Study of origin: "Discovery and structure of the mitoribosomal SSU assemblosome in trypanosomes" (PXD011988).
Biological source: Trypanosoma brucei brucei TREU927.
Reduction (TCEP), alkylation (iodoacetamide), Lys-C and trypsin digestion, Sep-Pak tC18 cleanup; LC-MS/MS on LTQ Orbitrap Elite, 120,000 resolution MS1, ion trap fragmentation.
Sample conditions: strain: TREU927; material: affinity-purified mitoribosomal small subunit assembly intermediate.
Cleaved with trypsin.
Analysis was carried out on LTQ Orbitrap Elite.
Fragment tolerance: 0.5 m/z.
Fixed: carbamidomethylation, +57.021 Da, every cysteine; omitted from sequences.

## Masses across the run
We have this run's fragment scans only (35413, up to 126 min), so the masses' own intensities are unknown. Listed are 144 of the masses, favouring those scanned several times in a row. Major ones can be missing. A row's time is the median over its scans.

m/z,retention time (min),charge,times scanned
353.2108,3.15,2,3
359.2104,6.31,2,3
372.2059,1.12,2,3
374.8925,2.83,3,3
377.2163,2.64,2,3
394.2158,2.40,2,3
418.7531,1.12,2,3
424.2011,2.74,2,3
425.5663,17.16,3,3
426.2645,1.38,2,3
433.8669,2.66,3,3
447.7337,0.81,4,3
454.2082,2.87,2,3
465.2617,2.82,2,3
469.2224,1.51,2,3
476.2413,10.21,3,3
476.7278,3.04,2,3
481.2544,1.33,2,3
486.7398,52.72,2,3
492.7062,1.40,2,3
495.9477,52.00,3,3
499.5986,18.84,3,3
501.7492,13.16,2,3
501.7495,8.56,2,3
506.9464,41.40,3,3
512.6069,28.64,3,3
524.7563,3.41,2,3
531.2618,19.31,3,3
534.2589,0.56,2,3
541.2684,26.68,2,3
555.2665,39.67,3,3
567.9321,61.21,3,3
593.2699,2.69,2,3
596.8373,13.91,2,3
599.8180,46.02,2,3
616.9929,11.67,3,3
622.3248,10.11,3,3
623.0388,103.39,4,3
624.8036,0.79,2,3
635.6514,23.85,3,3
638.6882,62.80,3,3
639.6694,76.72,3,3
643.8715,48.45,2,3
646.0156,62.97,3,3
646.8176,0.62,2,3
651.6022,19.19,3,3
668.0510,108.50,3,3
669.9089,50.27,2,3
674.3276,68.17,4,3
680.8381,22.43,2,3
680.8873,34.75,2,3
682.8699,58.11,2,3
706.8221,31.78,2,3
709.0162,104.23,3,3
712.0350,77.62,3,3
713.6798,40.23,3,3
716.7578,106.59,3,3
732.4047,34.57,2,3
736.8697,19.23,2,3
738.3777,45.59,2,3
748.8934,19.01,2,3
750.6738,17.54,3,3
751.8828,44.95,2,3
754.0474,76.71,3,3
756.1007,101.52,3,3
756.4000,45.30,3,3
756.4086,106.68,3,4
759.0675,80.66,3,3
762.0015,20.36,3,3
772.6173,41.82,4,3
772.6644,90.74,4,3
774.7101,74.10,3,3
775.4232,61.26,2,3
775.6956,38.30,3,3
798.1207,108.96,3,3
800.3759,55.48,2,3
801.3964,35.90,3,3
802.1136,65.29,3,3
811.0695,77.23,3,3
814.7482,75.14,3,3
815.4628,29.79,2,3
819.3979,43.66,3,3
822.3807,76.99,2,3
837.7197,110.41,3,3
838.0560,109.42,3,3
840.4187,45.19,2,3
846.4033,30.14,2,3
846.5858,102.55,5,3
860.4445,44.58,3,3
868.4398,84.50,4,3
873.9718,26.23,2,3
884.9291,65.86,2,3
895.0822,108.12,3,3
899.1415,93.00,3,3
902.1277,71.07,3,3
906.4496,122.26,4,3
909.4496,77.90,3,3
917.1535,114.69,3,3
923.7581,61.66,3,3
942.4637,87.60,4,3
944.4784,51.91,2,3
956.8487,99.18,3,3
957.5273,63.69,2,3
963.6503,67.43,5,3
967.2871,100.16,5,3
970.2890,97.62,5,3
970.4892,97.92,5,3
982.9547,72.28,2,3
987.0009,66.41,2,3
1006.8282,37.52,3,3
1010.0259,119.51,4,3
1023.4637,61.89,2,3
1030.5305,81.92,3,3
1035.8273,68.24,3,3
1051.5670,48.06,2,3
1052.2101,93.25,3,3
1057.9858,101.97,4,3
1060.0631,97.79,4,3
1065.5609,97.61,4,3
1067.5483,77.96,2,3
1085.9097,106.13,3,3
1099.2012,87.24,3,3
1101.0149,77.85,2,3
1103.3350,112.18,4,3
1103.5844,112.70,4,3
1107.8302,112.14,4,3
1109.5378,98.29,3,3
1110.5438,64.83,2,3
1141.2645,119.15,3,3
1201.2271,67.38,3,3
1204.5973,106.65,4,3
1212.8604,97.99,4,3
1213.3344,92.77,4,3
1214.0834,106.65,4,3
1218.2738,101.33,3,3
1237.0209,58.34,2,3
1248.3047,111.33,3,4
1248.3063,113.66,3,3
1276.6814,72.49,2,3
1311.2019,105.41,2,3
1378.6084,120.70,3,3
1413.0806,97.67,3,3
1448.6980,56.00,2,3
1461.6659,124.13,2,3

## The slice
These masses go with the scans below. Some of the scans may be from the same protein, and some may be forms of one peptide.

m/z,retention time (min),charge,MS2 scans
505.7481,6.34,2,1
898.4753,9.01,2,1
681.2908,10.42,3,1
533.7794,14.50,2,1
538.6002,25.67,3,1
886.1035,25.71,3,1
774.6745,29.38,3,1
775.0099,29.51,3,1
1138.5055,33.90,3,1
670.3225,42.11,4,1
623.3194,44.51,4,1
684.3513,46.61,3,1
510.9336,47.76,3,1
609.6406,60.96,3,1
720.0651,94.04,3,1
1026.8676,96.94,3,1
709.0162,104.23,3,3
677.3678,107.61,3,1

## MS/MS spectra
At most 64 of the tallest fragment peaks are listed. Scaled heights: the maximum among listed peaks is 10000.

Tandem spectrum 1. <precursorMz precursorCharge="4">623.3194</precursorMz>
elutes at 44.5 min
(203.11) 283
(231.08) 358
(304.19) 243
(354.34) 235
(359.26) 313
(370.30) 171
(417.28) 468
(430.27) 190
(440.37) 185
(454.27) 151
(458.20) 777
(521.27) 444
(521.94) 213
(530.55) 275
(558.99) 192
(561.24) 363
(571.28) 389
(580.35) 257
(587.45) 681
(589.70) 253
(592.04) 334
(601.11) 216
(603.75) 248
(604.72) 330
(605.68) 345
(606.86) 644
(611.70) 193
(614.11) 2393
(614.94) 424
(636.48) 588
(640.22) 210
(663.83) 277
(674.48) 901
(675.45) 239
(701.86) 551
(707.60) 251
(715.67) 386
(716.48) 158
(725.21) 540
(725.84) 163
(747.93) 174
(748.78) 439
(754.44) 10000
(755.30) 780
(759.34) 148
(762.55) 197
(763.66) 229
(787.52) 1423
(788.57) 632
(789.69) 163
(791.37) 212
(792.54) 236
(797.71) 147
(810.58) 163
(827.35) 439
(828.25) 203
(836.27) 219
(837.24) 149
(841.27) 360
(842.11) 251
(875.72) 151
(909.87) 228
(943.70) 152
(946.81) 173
Peak annotations: y5 at 636.48 | y21^3 at 754.44 | b2 +TE at 231.08 | a2 at 203.11
Assignment: TESANAVHPLEMYLGGIAPQHVR - near certain
Protein: ATP-dependent DNA helicase PIF5 (PIF5, Q580X6)

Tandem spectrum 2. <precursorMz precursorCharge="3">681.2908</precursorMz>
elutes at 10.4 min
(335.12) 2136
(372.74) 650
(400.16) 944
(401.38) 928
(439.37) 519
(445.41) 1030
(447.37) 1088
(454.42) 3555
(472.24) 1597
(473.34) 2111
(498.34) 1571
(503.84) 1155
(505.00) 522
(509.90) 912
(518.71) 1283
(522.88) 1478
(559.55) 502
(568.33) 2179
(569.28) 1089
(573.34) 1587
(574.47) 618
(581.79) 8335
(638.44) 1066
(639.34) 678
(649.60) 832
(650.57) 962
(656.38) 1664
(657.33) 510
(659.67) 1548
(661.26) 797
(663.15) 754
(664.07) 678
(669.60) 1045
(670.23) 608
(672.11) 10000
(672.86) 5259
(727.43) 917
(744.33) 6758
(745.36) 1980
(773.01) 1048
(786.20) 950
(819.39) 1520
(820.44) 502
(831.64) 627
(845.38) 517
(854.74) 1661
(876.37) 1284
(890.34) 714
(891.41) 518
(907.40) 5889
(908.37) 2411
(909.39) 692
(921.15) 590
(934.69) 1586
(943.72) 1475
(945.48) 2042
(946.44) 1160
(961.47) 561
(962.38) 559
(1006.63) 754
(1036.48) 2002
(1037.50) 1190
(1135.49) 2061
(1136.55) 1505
Peak annotations: y2 +CR at 335.12 | y3 +H at 472.24 | y4 +T at 573.34 | y6 +GN at 744.33 | y6^2 at 372.74 | y7 +Y at 907.40 | y7^2 at 454.42 | y8 +V at 1006.63 | y8^2 at 503.84 | y13^2 at 773.01 | y16^2 +PED at 943.72 | b4 at 498.34 | b6 +AS at 656.38 | b7 +Y at 819.39 | b8 +G at 876.37 | b9 +C at 1036.48 | b9^2 at 518.71 | b10 +V at 1135.49 | b10^2 at 568.33 | b14^2 at 786.20 | b15^2 +H at 854.74 | y7-NH3 at 890.34 | b15-H2O^2 at 845.38 | b16^2 or y16-H2O^2 at 934.69 | y4 isotope at 574.47 | b6 isotope at 657.33 | y6 isotope at 745.36 | b7 isotope at 820.44 | y7-NH3 isotope at 891.41 | y7 isotope at 908.37 | b9 isotope at 1037.50 | b10 isotope at 1136.55
Assignment: RPEDASYGCVYGNTHCR - near certain
Protein: ATP-dependent DNA helicase PIF5 (PIF5, Q580X6)

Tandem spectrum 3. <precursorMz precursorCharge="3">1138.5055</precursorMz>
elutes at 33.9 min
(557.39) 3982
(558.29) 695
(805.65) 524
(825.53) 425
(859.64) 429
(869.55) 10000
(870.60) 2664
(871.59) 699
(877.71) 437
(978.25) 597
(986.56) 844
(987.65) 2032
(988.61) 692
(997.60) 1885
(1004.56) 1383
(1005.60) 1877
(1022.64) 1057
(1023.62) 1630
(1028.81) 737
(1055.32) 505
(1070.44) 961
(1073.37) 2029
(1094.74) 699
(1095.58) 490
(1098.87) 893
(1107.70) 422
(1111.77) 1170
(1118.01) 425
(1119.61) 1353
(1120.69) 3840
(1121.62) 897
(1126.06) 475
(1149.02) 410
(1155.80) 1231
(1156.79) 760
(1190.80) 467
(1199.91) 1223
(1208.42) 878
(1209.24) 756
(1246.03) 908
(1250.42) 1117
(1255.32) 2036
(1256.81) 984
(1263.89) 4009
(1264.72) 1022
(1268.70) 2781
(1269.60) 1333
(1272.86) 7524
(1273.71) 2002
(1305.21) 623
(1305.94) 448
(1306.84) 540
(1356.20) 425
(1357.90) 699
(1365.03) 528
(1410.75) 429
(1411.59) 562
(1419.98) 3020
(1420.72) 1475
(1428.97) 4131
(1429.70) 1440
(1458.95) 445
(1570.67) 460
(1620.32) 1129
Peak annotations: y4 at 557.39 | y7 +PSQ at 869.55 | y8 +Q at 997.60 | y10 +GT at 1155.80 | y11 +T at 1256.81 | y12 +T at 1357.90 | y13 +T at 1458.95 | y19^2 at 1073.37 | b11 at 1268.70 | b17^2 at 978.25 | b22^2 at 1208.42 | b23^2 +Q at 1272.86 | b26^2 +PSQ at 1428.97 | b20-H2O^2 at 1120.69 | b21-H2O^2 at 1149.02 | b23-H2O^2 at 1263.89 | y4 isotope at 558.29 | y7 isotope at 870.60 | y10 isotope at 1156.79 | b11 isotope at 1269.60
Assignment: AYDAYSTHETEPETTEETTTGTQPSQPWVR isolated at M+1 - very likely
Protein: ATP-dependent DNA helicase PIF5 (PIF5, Q580X6)

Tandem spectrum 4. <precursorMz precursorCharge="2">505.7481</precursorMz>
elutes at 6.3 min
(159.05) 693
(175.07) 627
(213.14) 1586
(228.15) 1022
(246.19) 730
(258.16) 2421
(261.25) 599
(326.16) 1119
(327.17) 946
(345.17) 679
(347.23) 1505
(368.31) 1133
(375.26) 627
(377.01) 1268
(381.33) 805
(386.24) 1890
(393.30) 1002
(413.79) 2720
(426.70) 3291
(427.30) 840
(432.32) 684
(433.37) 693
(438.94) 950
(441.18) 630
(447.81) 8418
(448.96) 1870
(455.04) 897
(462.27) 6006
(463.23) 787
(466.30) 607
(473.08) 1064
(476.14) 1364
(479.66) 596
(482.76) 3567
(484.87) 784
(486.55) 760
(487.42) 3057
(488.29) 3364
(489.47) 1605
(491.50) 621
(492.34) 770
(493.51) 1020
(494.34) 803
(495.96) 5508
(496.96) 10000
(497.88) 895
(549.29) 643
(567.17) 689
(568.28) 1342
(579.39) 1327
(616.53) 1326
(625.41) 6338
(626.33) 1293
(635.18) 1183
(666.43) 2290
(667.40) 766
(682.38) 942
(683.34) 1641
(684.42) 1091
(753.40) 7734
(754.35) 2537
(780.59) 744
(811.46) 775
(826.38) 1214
Peak annotations: y1 +R at 175.07 | y2 +A at 246.19 | y3 +T at 347.23 | y4 +D at 462.27 | y5 +Y at 625.41 | y6 +Q at 753.40 | y7^2 +V at 426.70 | b2 +TG at 159.05 | b3 +V at 258.16 | b4 +Q at 386.24 | b5 +Y at 549.29 | y2-H2O at 228.15 | b4-H2O or y6-H2O^2 at 368.31 | precursor-H2O^2 at 496.96 | y4 isotope at 463.23 | y5 isotope at 626.33 | y6 isotope at 754.35
Assignment: TGVQYDTAR - near certain
Protein: Prokaryotic-type class I peptide chain release factors domain-containing protein (Tb10.70.7440, Q38CG3)

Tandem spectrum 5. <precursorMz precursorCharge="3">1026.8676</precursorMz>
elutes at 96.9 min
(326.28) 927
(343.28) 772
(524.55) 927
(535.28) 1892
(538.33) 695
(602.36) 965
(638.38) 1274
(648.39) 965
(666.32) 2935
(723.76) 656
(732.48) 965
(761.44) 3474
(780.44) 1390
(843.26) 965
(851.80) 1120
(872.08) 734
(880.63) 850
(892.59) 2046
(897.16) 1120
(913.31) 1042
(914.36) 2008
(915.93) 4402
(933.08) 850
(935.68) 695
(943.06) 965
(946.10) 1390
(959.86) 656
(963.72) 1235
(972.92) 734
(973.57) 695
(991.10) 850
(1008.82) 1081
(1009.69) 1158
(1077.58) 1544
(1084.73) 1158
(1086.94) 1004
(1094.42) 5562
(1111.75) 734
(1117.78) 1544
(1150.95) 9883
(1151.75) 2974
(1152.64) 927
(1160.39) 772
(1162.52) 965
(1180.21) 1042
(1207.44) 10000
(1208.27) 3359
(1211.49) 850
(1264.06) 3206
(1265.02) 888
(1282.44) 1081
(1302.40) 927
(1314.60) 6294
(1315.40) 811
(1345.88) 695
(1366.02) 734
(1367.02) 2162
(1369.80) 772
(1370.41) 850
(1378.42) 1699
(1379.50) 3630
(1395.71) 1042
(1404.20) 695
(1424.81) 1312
Peak annotations: y12 at 1366.02 | y14^3 +MD at 538.33 | y15^2 +M at 872.08 | y16^2 +S at 915.93 | y19^2 +DEI at 1094.42 | y20^2 +I at 1150.95 | y21^2 +I at 1207.44 | y22^2 +L at 1264.06 | y23^2 +T at 1314.60 | y24^2 +Q at 1378.42 | b5 at 666.32 | b7 +II at 892.59 | b4-H2O at 535.28 | b15-H2O^2 at 897.16 | a5 at 638.38 | b5-H2O or y17^3 at 648.39 | b6-H2O or y20-H2O^3 at 761.44
Assignment: YCQTLIIDEISMMDPLLLDKLDVIAR - very likely
Protein: ATP-dependent DNA helicase PIF5 (PIF5, Q580X6)

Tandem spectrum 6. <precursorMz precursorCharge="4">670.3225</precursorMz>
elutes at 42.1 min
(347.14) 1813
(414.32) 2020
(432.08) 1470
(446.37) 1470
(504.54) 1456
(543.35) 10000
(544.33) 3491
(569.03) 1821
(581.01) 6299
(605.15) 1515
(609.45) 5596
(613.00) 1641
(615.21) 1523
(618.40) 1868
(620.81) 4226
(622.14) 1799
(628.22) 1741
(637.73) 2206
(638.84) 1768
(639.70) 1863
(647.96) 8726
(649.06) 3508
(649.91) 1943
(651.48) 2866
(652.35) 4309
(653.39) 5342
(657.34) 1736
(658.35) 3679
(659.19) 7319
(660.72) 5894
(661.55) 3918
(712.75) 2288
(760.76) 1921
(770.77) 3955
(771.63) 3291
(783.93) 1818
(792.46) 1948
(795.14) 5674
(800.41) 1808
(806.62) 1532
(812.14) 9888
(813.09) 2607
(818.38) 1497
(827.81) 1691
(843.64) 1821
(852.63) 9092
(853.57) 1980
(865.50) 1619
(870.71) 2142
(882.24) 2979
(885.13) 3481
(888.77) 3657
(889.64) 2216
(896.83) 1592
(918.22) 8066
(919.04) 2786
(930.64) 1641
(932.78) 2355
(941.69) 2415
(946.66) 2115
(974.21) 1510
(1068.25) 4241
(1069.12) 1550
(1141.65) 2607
Peak annotations: y3 +ATR at 347.14 | y4 +V at 446.37 | y5 +P at 543.35 | y13^2 at 795.14 | y15^2 +SS at 882.24 | y16^2 +P at 930.64 | y16^3 at 620.81 | y17^2 +S at 974.21 | b5 at 618.40 | b7 +IS at 818.38 | b13^2 at 770.77 | b14^2 +Y at 852.63 | b15^2 +M at 918.22 | b16^2 +G at 946.66 | b18^2 +DQ at 1068.25 | b7-H2O at 800.41 | b14-H2O^2 or y8 at 843.64 | y5 isotope at 544.33
Assignment: HVYAFISPSSHQWYMGDQPVATR isolated at M+1 - near certain
Protein: ATP-dependent DNA helicase PIF5 (PIF5, Q580X6)

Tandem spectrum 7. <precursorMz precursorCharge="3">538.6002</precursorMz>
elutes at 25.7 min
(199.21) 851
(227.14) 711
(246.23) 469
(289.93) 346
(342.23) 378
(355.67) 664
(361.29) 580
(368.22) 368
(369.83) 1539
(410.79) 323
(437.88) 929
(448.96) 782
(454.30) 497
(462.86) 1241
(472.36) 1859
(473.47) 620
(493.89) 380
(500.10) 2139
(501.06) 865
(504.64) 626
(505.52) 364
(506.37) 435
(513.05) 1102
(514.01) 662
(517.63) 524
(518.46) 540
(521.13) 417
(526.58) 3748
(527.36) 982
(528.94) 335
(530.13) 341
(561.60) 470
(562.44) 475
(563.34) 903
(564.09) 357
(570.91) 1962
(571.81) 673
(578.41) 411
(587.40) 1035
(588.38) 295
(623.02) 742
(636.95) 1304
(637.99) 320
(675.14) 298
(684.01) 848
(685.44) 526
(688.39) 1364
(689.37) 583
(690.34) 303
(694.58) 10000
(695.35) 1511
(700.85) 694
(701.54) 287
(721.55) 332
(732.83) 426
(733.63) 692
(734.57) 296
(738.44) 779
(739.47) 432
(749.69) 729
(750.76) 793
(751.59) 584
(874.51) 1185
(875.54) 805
Peak annotations: y9^2 at 506.37 | y10^2 +N at 563.34 | y11^2 +F at 636.95 | y12^2 +D at 694.58 | b2 +LL at 227.14 | b3 +D at 342.23 | a2 at 199.21
Assignment: LLDFNNASVHACPR - near certain
Protein: ATP-dependent DNA helicase PIF5 (PIF5, Q580X6)

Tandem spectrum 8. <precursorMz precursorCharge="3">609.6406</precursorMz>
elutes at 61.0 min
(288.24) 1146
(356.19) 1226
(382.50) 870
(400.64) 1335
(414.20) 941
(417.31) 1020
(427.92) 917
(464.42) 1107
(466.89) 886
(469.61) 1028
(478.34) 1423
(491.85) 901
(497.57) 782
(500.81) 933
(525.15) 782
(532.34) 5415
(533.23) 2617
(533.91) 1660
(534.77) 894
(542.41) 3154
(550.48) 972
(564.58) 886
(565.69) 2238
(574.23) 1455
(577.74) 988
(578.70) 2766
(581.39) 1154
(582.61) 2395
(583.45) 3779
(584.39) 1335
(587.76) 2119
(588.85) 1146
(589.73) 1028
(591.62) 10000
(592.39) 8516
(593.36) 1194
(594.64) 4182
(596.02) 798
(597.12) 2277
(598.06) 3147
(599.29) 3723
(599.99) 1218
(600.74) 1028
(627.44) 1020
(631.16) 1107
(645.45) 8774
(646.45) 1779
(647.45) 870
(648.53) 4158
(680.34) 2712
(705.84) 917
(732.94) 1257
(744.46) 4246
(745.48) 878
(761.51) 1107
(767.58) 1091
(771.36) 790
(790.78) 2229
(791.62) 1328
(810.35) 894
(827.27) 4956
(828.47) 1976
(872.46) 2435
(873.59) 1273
Peak annotations: y2 +LR at 288.24 | y3 +E at 417.31 | y4 +D at 532.34 | y5 +L at 645.45 | y6 +V at 744.46 | y7 +Q at 872.46 | y8^2 +Q at 500.81 | b6 at 680.34 | b7^2 +F at 414.20 | b8^2 +Q at 478.34 | b9^2 +Q at 542.41 | b10^2 +V at 591.62 | b11^2 +L at 648.53 | b12^2 +D at 705.84 | b14^2 or b7 at 827.27 | y5 isotope at 646.45 | y6 isotope at 745.48 | y7 isotope at 873.59
Assignment: QHDDLAFQQVLDELR - near certain
Protein: ATP-dependent DNA helicase PIF5 (PIF5, Q580X6)

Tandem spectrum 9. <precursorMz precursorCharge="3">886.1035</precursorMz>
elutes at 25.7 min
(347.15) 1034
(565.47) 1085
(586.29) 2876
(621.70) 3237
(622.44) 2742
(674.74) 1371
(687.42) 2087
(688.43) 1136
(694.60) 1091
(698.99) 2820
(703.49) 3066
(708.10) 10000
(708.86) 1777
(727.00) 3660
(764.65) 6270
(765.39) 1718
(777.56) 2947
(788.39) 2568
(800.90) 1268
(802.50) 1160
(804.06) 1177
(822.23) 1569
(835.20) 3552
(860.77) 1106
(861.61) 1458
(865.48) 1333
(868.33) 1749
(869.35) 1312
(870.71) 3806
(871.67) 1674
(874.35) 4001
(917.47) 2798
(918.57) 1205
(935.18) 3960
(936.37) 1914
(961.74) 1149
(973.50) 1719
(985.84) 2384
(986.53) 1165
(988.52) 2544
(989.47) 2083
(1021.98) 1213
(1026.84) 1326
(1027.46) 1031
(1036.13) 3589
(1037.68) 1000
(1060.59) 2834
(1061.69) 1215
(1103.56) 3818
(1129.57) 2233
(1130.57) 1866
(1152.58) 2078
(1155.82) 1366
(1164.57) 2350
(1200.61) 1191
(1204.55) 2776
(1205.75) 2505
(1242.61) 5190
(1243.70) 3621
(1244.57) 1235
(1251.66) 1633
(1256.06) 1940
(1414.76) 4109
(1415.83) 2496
Peak annotations: y3 +AEK at 347.15 | y6 +PAA at 586.29 | y7 +T at 687.42 | y8 +T at 788.39 | y9 +E at 917.47 | y10 +A at 988.52 | y11 +D at 1103.56 | y12 +T at 1204.55 | y14 +PL at 1414.76 | y14^2 at 708.10 | y15^2 +L at 764.65 | y24^2 at 1200.61 | b9 at 973.50 | b11 +GV at 1129.57 | b11^2 at 565.47 | b12 +L at 1242.61 | b12^2 at 621.70 | b14^2 +PL at 727.00 | b15^2 +T at 777.56 | b16^2 +D at 835.20 | b17^2 +A at 870.71 | b18^2 +E at 935.18 | b20^2 +TT at 1036.13 | b23^2 +PAA at 1155.82 | y14-H2O^2 at 698.99 | b17-H2O^2 at 861.61 | y20^2 or b19^2 at 985.84 | y7 isotope at 688.43 | y9 isotope at 918.57 | b11 isotope at 1130.57 | b12 isotope at 1243.70 | y14 isotope at 1415.83
Assignment: KKDEDAGNDGVLPLTDAETTPAAAEK - near certain
Protein: ATP-dependent DNA helicase PIF5 (PIF5, Q580X6)

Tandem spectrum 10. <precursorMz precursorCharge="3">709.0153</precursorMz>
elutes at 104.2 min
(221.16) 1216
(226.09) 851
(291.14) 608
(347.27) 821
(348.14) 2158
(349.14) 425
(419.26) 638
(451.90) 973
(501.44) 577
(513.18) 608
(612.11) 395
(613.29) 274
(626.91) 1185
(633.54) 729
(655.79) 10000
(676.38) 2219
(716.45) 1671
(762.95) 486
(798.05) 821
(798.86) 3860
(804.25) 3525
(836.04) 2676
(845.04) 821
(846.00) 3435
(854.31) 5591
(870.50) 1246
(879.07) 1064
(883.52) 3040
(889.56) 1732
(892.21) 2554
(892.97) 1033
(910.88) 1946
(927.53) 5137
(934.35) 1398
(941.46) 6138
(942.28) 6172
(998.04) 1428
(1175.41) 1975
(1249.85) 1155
Peak annotations: no assignments
Assignment: no reliable match

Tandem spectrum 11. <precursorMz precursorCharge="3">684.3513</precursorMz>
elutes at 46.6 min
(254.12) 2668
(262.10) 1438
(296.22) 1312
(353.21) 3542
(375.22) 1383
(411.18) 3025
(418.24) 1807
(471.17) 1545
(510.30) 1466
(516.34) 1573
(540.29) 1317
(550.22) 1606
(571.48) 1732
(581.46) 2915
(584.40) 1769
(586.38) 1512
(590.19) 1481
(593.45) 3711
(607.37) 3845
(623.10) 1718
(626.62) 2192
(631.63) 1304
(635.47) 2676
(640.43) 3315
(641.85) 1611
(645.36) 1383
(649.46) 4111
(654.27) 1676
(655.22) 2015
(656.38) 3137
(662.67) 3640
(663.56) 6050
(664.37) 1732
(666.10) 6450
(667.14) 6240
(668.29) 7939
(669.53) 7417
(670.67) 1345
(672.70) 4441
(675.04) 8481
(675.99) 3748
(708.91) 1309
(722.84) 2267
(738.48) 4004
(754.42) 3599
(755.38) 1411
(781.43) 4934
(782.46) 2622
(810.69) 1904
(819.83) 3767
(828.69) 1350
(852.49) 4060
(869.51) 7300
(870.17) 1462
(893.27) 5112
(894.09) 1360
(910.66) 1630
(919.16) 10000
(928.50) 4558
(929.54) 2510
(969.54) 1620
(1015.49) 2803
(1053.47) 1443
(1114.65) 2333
Peak annotations: y4 at 550.22 | y5 +G at 607.37 | y6 +F at 754.42 | y13^2 at 738.48 | y14^2 +Y at 819.83 | y15^2 +V at 869.51 | y16^2 +V at 919.16 | y17^2 +T at 969.54 | b12^2 at 649.46 | b13^2 +F at 722.84 | y3-H2O at 418.24 | y5-NH3 at 590.19 | b3-H2O at 296.22 | a6 at 645.36 | y6 isotope at 755.38
Assignment: LTVVYPHVSSTLFGNTCR - near certain
Protein: Prokaryotic-type class I peptide chain release factors domain-containing protein (Tb10.70.7440, Q38CG3)

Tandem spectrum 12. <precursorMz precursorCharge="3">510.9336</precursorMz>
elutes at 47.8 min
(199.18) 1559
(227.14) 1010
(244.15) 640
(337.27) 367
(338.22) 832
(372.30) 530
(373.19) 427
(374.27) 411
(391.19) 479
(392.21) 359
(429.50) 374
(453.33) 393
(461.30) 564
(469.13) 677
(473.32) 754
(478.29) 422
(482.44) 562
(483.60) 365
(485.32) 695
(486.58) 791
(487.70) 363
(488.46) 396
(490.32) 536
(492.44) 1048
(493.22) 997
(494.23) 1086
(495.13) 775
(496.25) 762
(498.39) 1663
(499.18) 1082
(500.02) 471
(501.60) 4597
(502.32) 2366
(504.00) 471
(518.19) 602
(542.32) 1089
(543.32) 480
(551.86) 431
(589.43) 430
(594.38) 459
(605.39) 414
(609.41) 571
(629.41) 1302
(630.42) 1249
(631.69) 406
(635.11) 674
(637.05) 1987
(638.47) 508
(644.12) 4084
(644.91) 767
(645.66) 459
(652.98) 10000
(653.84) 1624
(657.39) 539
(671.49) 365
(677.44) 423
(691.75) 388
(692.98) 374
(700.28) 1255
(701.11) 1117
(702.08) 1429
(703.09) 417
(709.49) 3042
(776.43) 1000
Peak annotations: no assignments
Assignment: unidentified

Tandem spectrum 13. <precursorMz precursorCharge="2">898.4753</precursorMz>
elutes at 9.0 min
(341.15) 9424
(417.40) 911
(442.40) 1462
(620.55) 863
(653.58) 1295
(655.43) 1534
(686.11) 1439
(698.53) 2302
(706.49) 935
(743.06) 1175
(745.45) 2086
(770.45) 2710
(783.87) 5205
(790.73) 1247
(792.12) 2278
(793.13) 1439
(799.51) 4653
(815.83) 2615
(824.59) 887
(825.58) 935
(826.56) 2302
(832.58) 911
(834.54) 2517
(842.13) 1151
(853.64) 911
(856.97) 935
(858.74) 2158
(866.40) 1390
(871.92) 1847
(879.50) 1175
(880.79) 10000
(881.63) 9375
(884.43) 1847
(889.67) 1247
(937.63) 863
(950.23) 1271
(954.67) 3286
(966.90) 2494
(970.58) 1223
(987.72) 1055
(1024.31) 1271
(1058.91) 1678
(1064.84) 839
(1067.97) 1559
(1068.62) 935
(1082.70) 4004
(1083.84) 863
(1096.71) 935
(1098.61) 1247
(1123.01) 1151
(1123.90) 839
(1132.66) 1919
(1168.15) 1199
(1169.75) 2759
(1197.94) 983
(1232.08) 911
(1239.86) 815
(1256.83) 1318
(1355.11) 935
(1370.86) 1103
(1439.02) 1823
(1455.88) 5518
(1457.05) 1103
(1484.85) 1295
Peak annotations: y3 +PPK at 341.15 | y4 +T at 442.40 | y6 +QQ at 698.53 | y7 +Q at 826.56 | y8 +Q at 954.67 | y9 +Q at 1082.70 | y10 +S at 1169.75 | y11 +S at 1256.83 | y12 +N at 1370.86 | y12^2 at 686.11 | y13 +N at 1484.85 | y13^2 at 743.06 | y14^2 +I at 799.51 | b9 at 970.58 | b10 +Q at 1098.61 | b13 +QQT at 1455.88 | y8-NH3 at 937.63 | b8-H2O at 824.59 | b8-NH3 at 825.58 | precursor-H2O^2 at 889.67 | y9 isotope at 1083.84 | b13 isotope at 1457.05
Assignment: VVINNSSQQQQQTPPK - very likely
Protein: Prokaryotic-type class I peptide chain release factors domain-containing protein (Tb10.70.7440, Q38CG3)

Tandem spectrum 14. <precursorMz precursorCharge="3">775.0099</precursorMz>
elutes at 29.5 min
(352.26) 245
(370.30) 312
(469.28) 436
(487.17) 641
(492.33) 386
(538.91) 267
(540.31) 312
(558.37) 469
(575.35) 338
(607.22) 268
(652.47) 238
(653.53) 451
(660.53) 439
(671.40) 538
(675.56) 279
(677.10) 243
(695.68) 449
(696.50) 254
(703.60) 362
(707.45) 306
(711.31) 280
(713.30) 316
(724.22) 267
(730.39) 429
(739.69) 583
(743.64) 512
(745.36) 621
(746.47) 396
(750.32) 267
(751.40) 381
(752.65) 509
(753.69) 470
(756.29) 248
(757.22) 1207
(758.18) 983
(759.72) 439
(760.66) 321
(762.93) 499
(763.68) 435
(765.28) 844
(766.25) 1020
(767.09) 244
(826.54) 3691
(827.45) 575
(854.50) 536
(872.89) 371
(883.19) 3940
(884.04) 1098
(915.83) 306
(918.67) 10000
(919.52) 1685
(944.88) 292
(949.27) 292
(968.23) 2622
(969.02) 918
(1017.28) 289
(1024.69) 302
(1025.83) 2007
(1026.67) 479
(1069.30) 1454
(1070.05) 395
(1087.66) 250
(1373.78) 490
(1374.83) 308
Peak annotations: y4 at 492.33 | y5 +D at 607.22 | y12^2 at 711.31 | y14^2 +DD at 826.54 | y15^2 +I at 883.19 | y16^2 +A at 918.67 | y17^2 +V at 968.23 | y18^2 +D at 1025.83 | y19^2 +S at 1069.30 | b6 at 487.17 | b7 +A at 558.37 | b8 +I at 671.40 | b7-H2O at 540.31
Assignment: GGASDVAIDDDDDEKLVDEESK isolated at M+1 - near certain
Protein: ATP-dependent DNA helicase PIF5 (PIF5, Q580X6)

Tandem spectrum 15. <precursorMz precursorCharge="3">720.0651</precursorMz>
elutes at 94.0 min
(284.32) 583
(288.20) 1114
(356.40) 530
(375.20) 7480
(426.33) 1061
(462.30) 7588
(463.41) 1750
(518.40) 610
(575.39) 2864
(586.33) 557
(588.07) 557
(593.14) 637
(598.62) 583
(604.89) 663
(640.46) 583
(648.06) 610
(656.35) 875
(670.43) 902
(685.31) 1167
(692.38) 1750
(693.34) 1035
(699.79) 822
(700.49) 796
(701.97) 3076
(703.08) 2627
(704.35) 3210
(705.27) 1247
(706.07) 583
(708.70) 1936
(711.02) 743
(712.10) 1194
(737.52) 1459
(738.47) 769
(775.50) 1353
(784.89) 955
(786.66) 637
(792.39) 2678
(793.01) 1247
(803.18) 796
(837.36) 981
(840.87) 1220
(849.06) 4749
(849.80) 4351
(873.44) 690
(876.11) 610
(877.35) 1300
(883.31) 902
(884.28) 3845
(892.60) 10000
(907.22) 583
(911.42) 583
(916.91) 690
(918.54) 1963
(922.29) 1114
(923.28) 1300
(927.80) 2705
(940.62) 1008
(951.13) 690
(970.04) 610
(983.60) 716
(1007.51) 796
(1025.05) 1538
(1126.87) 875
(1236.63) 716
Peak annotations: y2 +IR at 288.20 | y3 +S at 375.20 | y4 +S at 462.30 | y5 +L at 575.39 | y6 +E at 704.35 | y7 +A at 775.50 | y9^2 +LF at 518.40 | b3 +KIN at 356.40 | b11 at 1236.63 | b12^2 +F at 692.38 | b14^2 +AE at 792.39 | b15^2 +L at 849.06 | b16^2 +S at 892.60 | b18-H2O^2 at 983.60 | y4 isotope at 463.41 | y6 isotope at 705.27
Assignment: KINLGPEIEELFAELSSIR - near certain
Protein: Prokaryotic-type class I peptide chain release factors domain-containing protein (Tb10.70.7440, Q38CG3)

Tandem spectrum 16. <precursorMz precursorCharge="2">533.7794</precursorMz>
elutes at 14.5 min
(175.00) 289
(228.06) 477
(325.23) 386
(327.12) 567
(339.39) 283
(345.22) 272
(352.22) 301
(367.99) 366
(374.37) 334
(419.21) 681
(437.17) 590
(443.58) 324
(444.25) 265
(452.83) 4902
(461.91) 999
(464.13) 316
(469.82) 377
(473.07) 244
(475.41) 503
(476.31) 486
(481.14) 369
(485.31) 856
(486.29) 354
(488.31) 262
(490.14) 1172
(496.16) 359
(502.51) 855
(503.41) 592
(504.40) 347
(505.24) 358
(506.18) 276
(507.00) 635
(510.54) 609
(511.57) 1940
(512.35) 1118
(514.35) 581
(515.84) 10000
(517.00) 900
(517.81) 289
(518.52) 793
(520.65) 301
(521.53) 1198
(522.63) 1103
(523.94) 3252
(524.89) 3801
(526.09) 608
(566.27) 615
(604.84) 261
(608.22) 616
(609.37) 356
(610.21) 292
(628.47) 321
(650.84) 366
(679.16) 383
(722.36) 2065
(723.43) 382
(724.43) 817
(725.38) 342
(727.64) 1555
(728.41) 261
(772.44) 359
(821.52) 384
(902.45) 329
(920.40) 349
Peak annotations: y4 at 374.37 | y5 +F at 521.53 | y7 +NS at 722.36 | y9^2 +TV at 461.91 | b4 at 345.22 | b10 at 920.40 | y9-H2O^2 at 452.83 | b4-H2O at 327.12 | b10-H2O at 902.45 | precursor-H2O^2 at 524.89 | y7 isotope at 723.43
Assignment: GSTVNSFAGVK - near certain
Protein: ATP-dependent DNA helicase PIF5 (PIF5, Q580X6)

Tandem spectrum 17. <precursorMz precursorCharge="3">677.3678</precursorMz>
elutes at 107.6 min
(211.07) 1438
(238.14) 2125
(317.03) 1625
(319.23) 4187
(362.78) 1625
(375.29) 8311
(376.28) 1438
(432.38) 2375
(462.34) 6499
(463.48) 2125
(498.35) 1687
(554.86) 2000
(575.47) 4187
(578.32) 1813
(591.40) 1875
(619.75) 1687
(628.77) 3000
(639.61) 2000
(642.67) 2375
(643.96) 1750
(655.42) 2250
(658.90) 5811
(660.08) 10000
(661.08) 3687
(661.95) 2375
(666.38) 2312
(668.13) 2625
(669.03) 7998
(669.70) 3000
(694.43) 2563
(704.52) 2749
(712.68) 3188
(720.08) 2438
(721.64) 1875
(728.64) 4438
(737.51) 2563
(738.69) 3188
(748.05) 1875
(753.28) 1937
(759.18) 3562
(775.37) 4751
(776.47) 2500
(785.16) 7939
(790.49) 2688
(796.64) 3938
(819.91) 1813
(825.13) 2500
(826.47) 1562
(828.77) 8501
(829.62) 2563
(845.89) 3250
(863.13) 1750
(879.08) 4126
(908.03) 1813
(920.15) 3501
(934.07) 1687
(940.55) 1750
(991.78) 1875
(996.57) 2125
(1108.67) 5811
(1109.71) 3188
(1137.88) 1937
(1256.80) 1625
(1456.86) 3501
Relative to scan 15, this peptide measures about 128.09 Da lighter. Recurring here: that scan's y3, y4, y5, y6 and y7. Shifted by that mass, divided by the ion's charge: that scan's b11 to 1108.67 (b10 here), b12^2 to 628.77 (b11^2 here), b14^2 to 728.64 (b13^2 here), b15^2 to 785.16 (b14^2 here), b16^2 to 828.77 (b15^2 here).
Peak annotations: y3 +SIR at 375.29 | y4 +S at 462.34 | y5 +L at 575.47 | y6 +E at 704.52 | y7 +A at 775.37 | y15^2 at 845.89 | b7 at 737.51 | b9^2 +EE at 498.35 | b10 +L at 1108.67 | b10^2 at 554.86 | b11^2 +F at 628.77 | b13^2 +AE at 728.64 | b14^2 +L at 785.16 | b15^2 +S at 828.77 | b2-NH3 at 211.07 | b16-H2O^2 at 863.13 | y3 isotope at 376.28 | y4 isotope at 463.48 | y7 isotope at 776.47 | b10 isotope at 1109.71
Assignment: INLGPEIEELFAELSSIR - very likely
Protein: Prokaryotic-type class I peptide chain release factors domain-containing protein (Tb10.70.7440, Q38CG3)

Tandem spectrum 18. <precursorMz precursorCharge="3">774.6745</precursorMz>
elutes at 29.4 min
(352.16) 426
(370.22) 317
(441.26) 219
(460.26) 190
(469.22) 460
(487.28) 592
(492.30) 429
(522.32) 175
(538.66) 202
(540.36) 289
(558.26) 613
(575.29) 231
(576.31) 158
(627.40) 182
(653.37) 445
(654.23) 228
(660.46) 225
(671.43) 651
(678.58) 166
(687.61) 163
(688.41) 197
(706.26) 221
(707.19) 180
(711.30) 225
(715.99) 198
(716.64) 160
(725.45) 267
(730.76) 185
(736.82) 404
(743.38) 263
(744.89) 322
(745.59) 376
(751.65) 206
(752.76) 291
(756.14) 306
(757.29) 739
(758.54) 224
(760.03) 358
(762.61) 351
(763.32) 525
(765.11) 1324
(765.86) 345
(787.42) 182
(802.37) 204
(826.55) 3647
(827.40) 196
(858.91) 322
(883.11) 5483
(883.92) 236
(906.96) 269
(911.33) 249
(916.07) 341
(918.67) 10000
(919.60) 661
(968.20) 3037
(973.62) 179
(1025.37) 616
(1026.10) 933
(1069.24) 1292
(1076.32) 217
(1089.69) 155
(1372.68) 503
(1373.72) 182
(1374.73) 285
Peak annotations: y4 at 492.30 | y6 +VD at 706.26 | y12^2 at 711.30 | y14^2 +DD at 826.55 | y15^2 +I at 883.11 | y16^2 +A at 918.67 | y17^2 +V at 968.20 | y19^2 +SD at 1069.24 | b6 at 487.28 | b7 +A at 558.26 | b8 +I at 671.43 | b18^2 at 916.07 | b5-H2O at 370.22 | b7-H2O at 540.36 | b8-H2O at 653.37 | b8-H2O isotope at 654.23
Assignment: GGASDVAIDDDDDEKLVDEESK - near certain
Protein: ATP-dependent DNA helicase PIF5 (PIF5, Q580X6)

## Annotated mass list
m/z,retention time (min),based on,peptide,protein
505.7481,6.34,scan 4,TGVQYDTAR,Prokaryotic-type class I peptide chain release factors domain-containing protein (Q38CG3)
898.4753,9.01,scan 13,VVINNSSQQQQQTPPK,Prokaryotic-type class I peptide chain release factors domain-containing protein (Q38CG3)
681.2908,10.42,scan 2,RPEDASYGCVYGNTHCR,PIF5
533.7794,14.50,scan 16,GSTVNSFAGVK,PIF5
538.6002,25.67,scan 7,LLDFNNASVHACPR,PIF5
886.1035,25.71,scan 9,KKDEDAGNDGVLPLTDAETTPAAAEK,PIF5
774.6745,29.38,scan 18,GGASDVAIDDDDDEKLVDEESK,PIF5
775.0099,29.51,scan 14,GGASDVAIDDDDDEKLVDEESK isolated at M+1,PIF5
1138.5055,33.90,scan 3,AYDAYSTHETEPETTEETTTGTQPSQPWVR isolated at M+1,PIF5
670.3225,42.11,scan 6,HVYAFISPSSHQWYMGDQPVATR isolated at M+1,PIF5
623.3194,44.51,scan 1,TESANAVHPLEMYLGGIAPQHVR,PIF5
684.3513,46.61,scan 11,LTVVYPHVSSTLFGNTCR,Prokaryotic-type class I peptide chain release factors domain-containing protein (Q38CG3)
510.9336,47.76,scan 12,unassigned,-
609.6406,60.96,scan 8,QHDDLAFQQVLDELR,PIF5
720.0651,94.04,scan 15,KINLGPEIEELFAELSSIR,Prokaryotic-type class I peptide chain release factors domain-containing protein (Q38CG3)
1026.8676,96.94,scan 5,YCQTLIIDEISMMDPLLLDKLDVIAR,PIF5
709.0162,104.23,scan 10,unassigned,-
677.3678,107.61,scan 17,INLGPEIEELFAELSSIR,Prokaryotic-type class I peptide chain release factors domain-containing protein (Q38CG3)

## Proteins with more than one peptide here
- Scans 1, 2, 3, 5, 6, 7, 8, 9, 14, 16 and 18: 10 peptides of ATP-dependent DNA helicase PIF5 (PIF5, Q580X6). These scans cover residues 134-155, 304-314, 339-364, 447-461, 489-514, 580-609, 712-728, 739-761, 800-822 and 874-887 of its 928 residues.
- Scans 4, 11, 13, 15 and 17: 5 peptides of Prokaryotic-type class I peptide chain release factors domain-containing protein (Tb10.70.7440, Q38CG3). These scans cover residues 121-136, 183-201 and 468-494 of its 632 residues.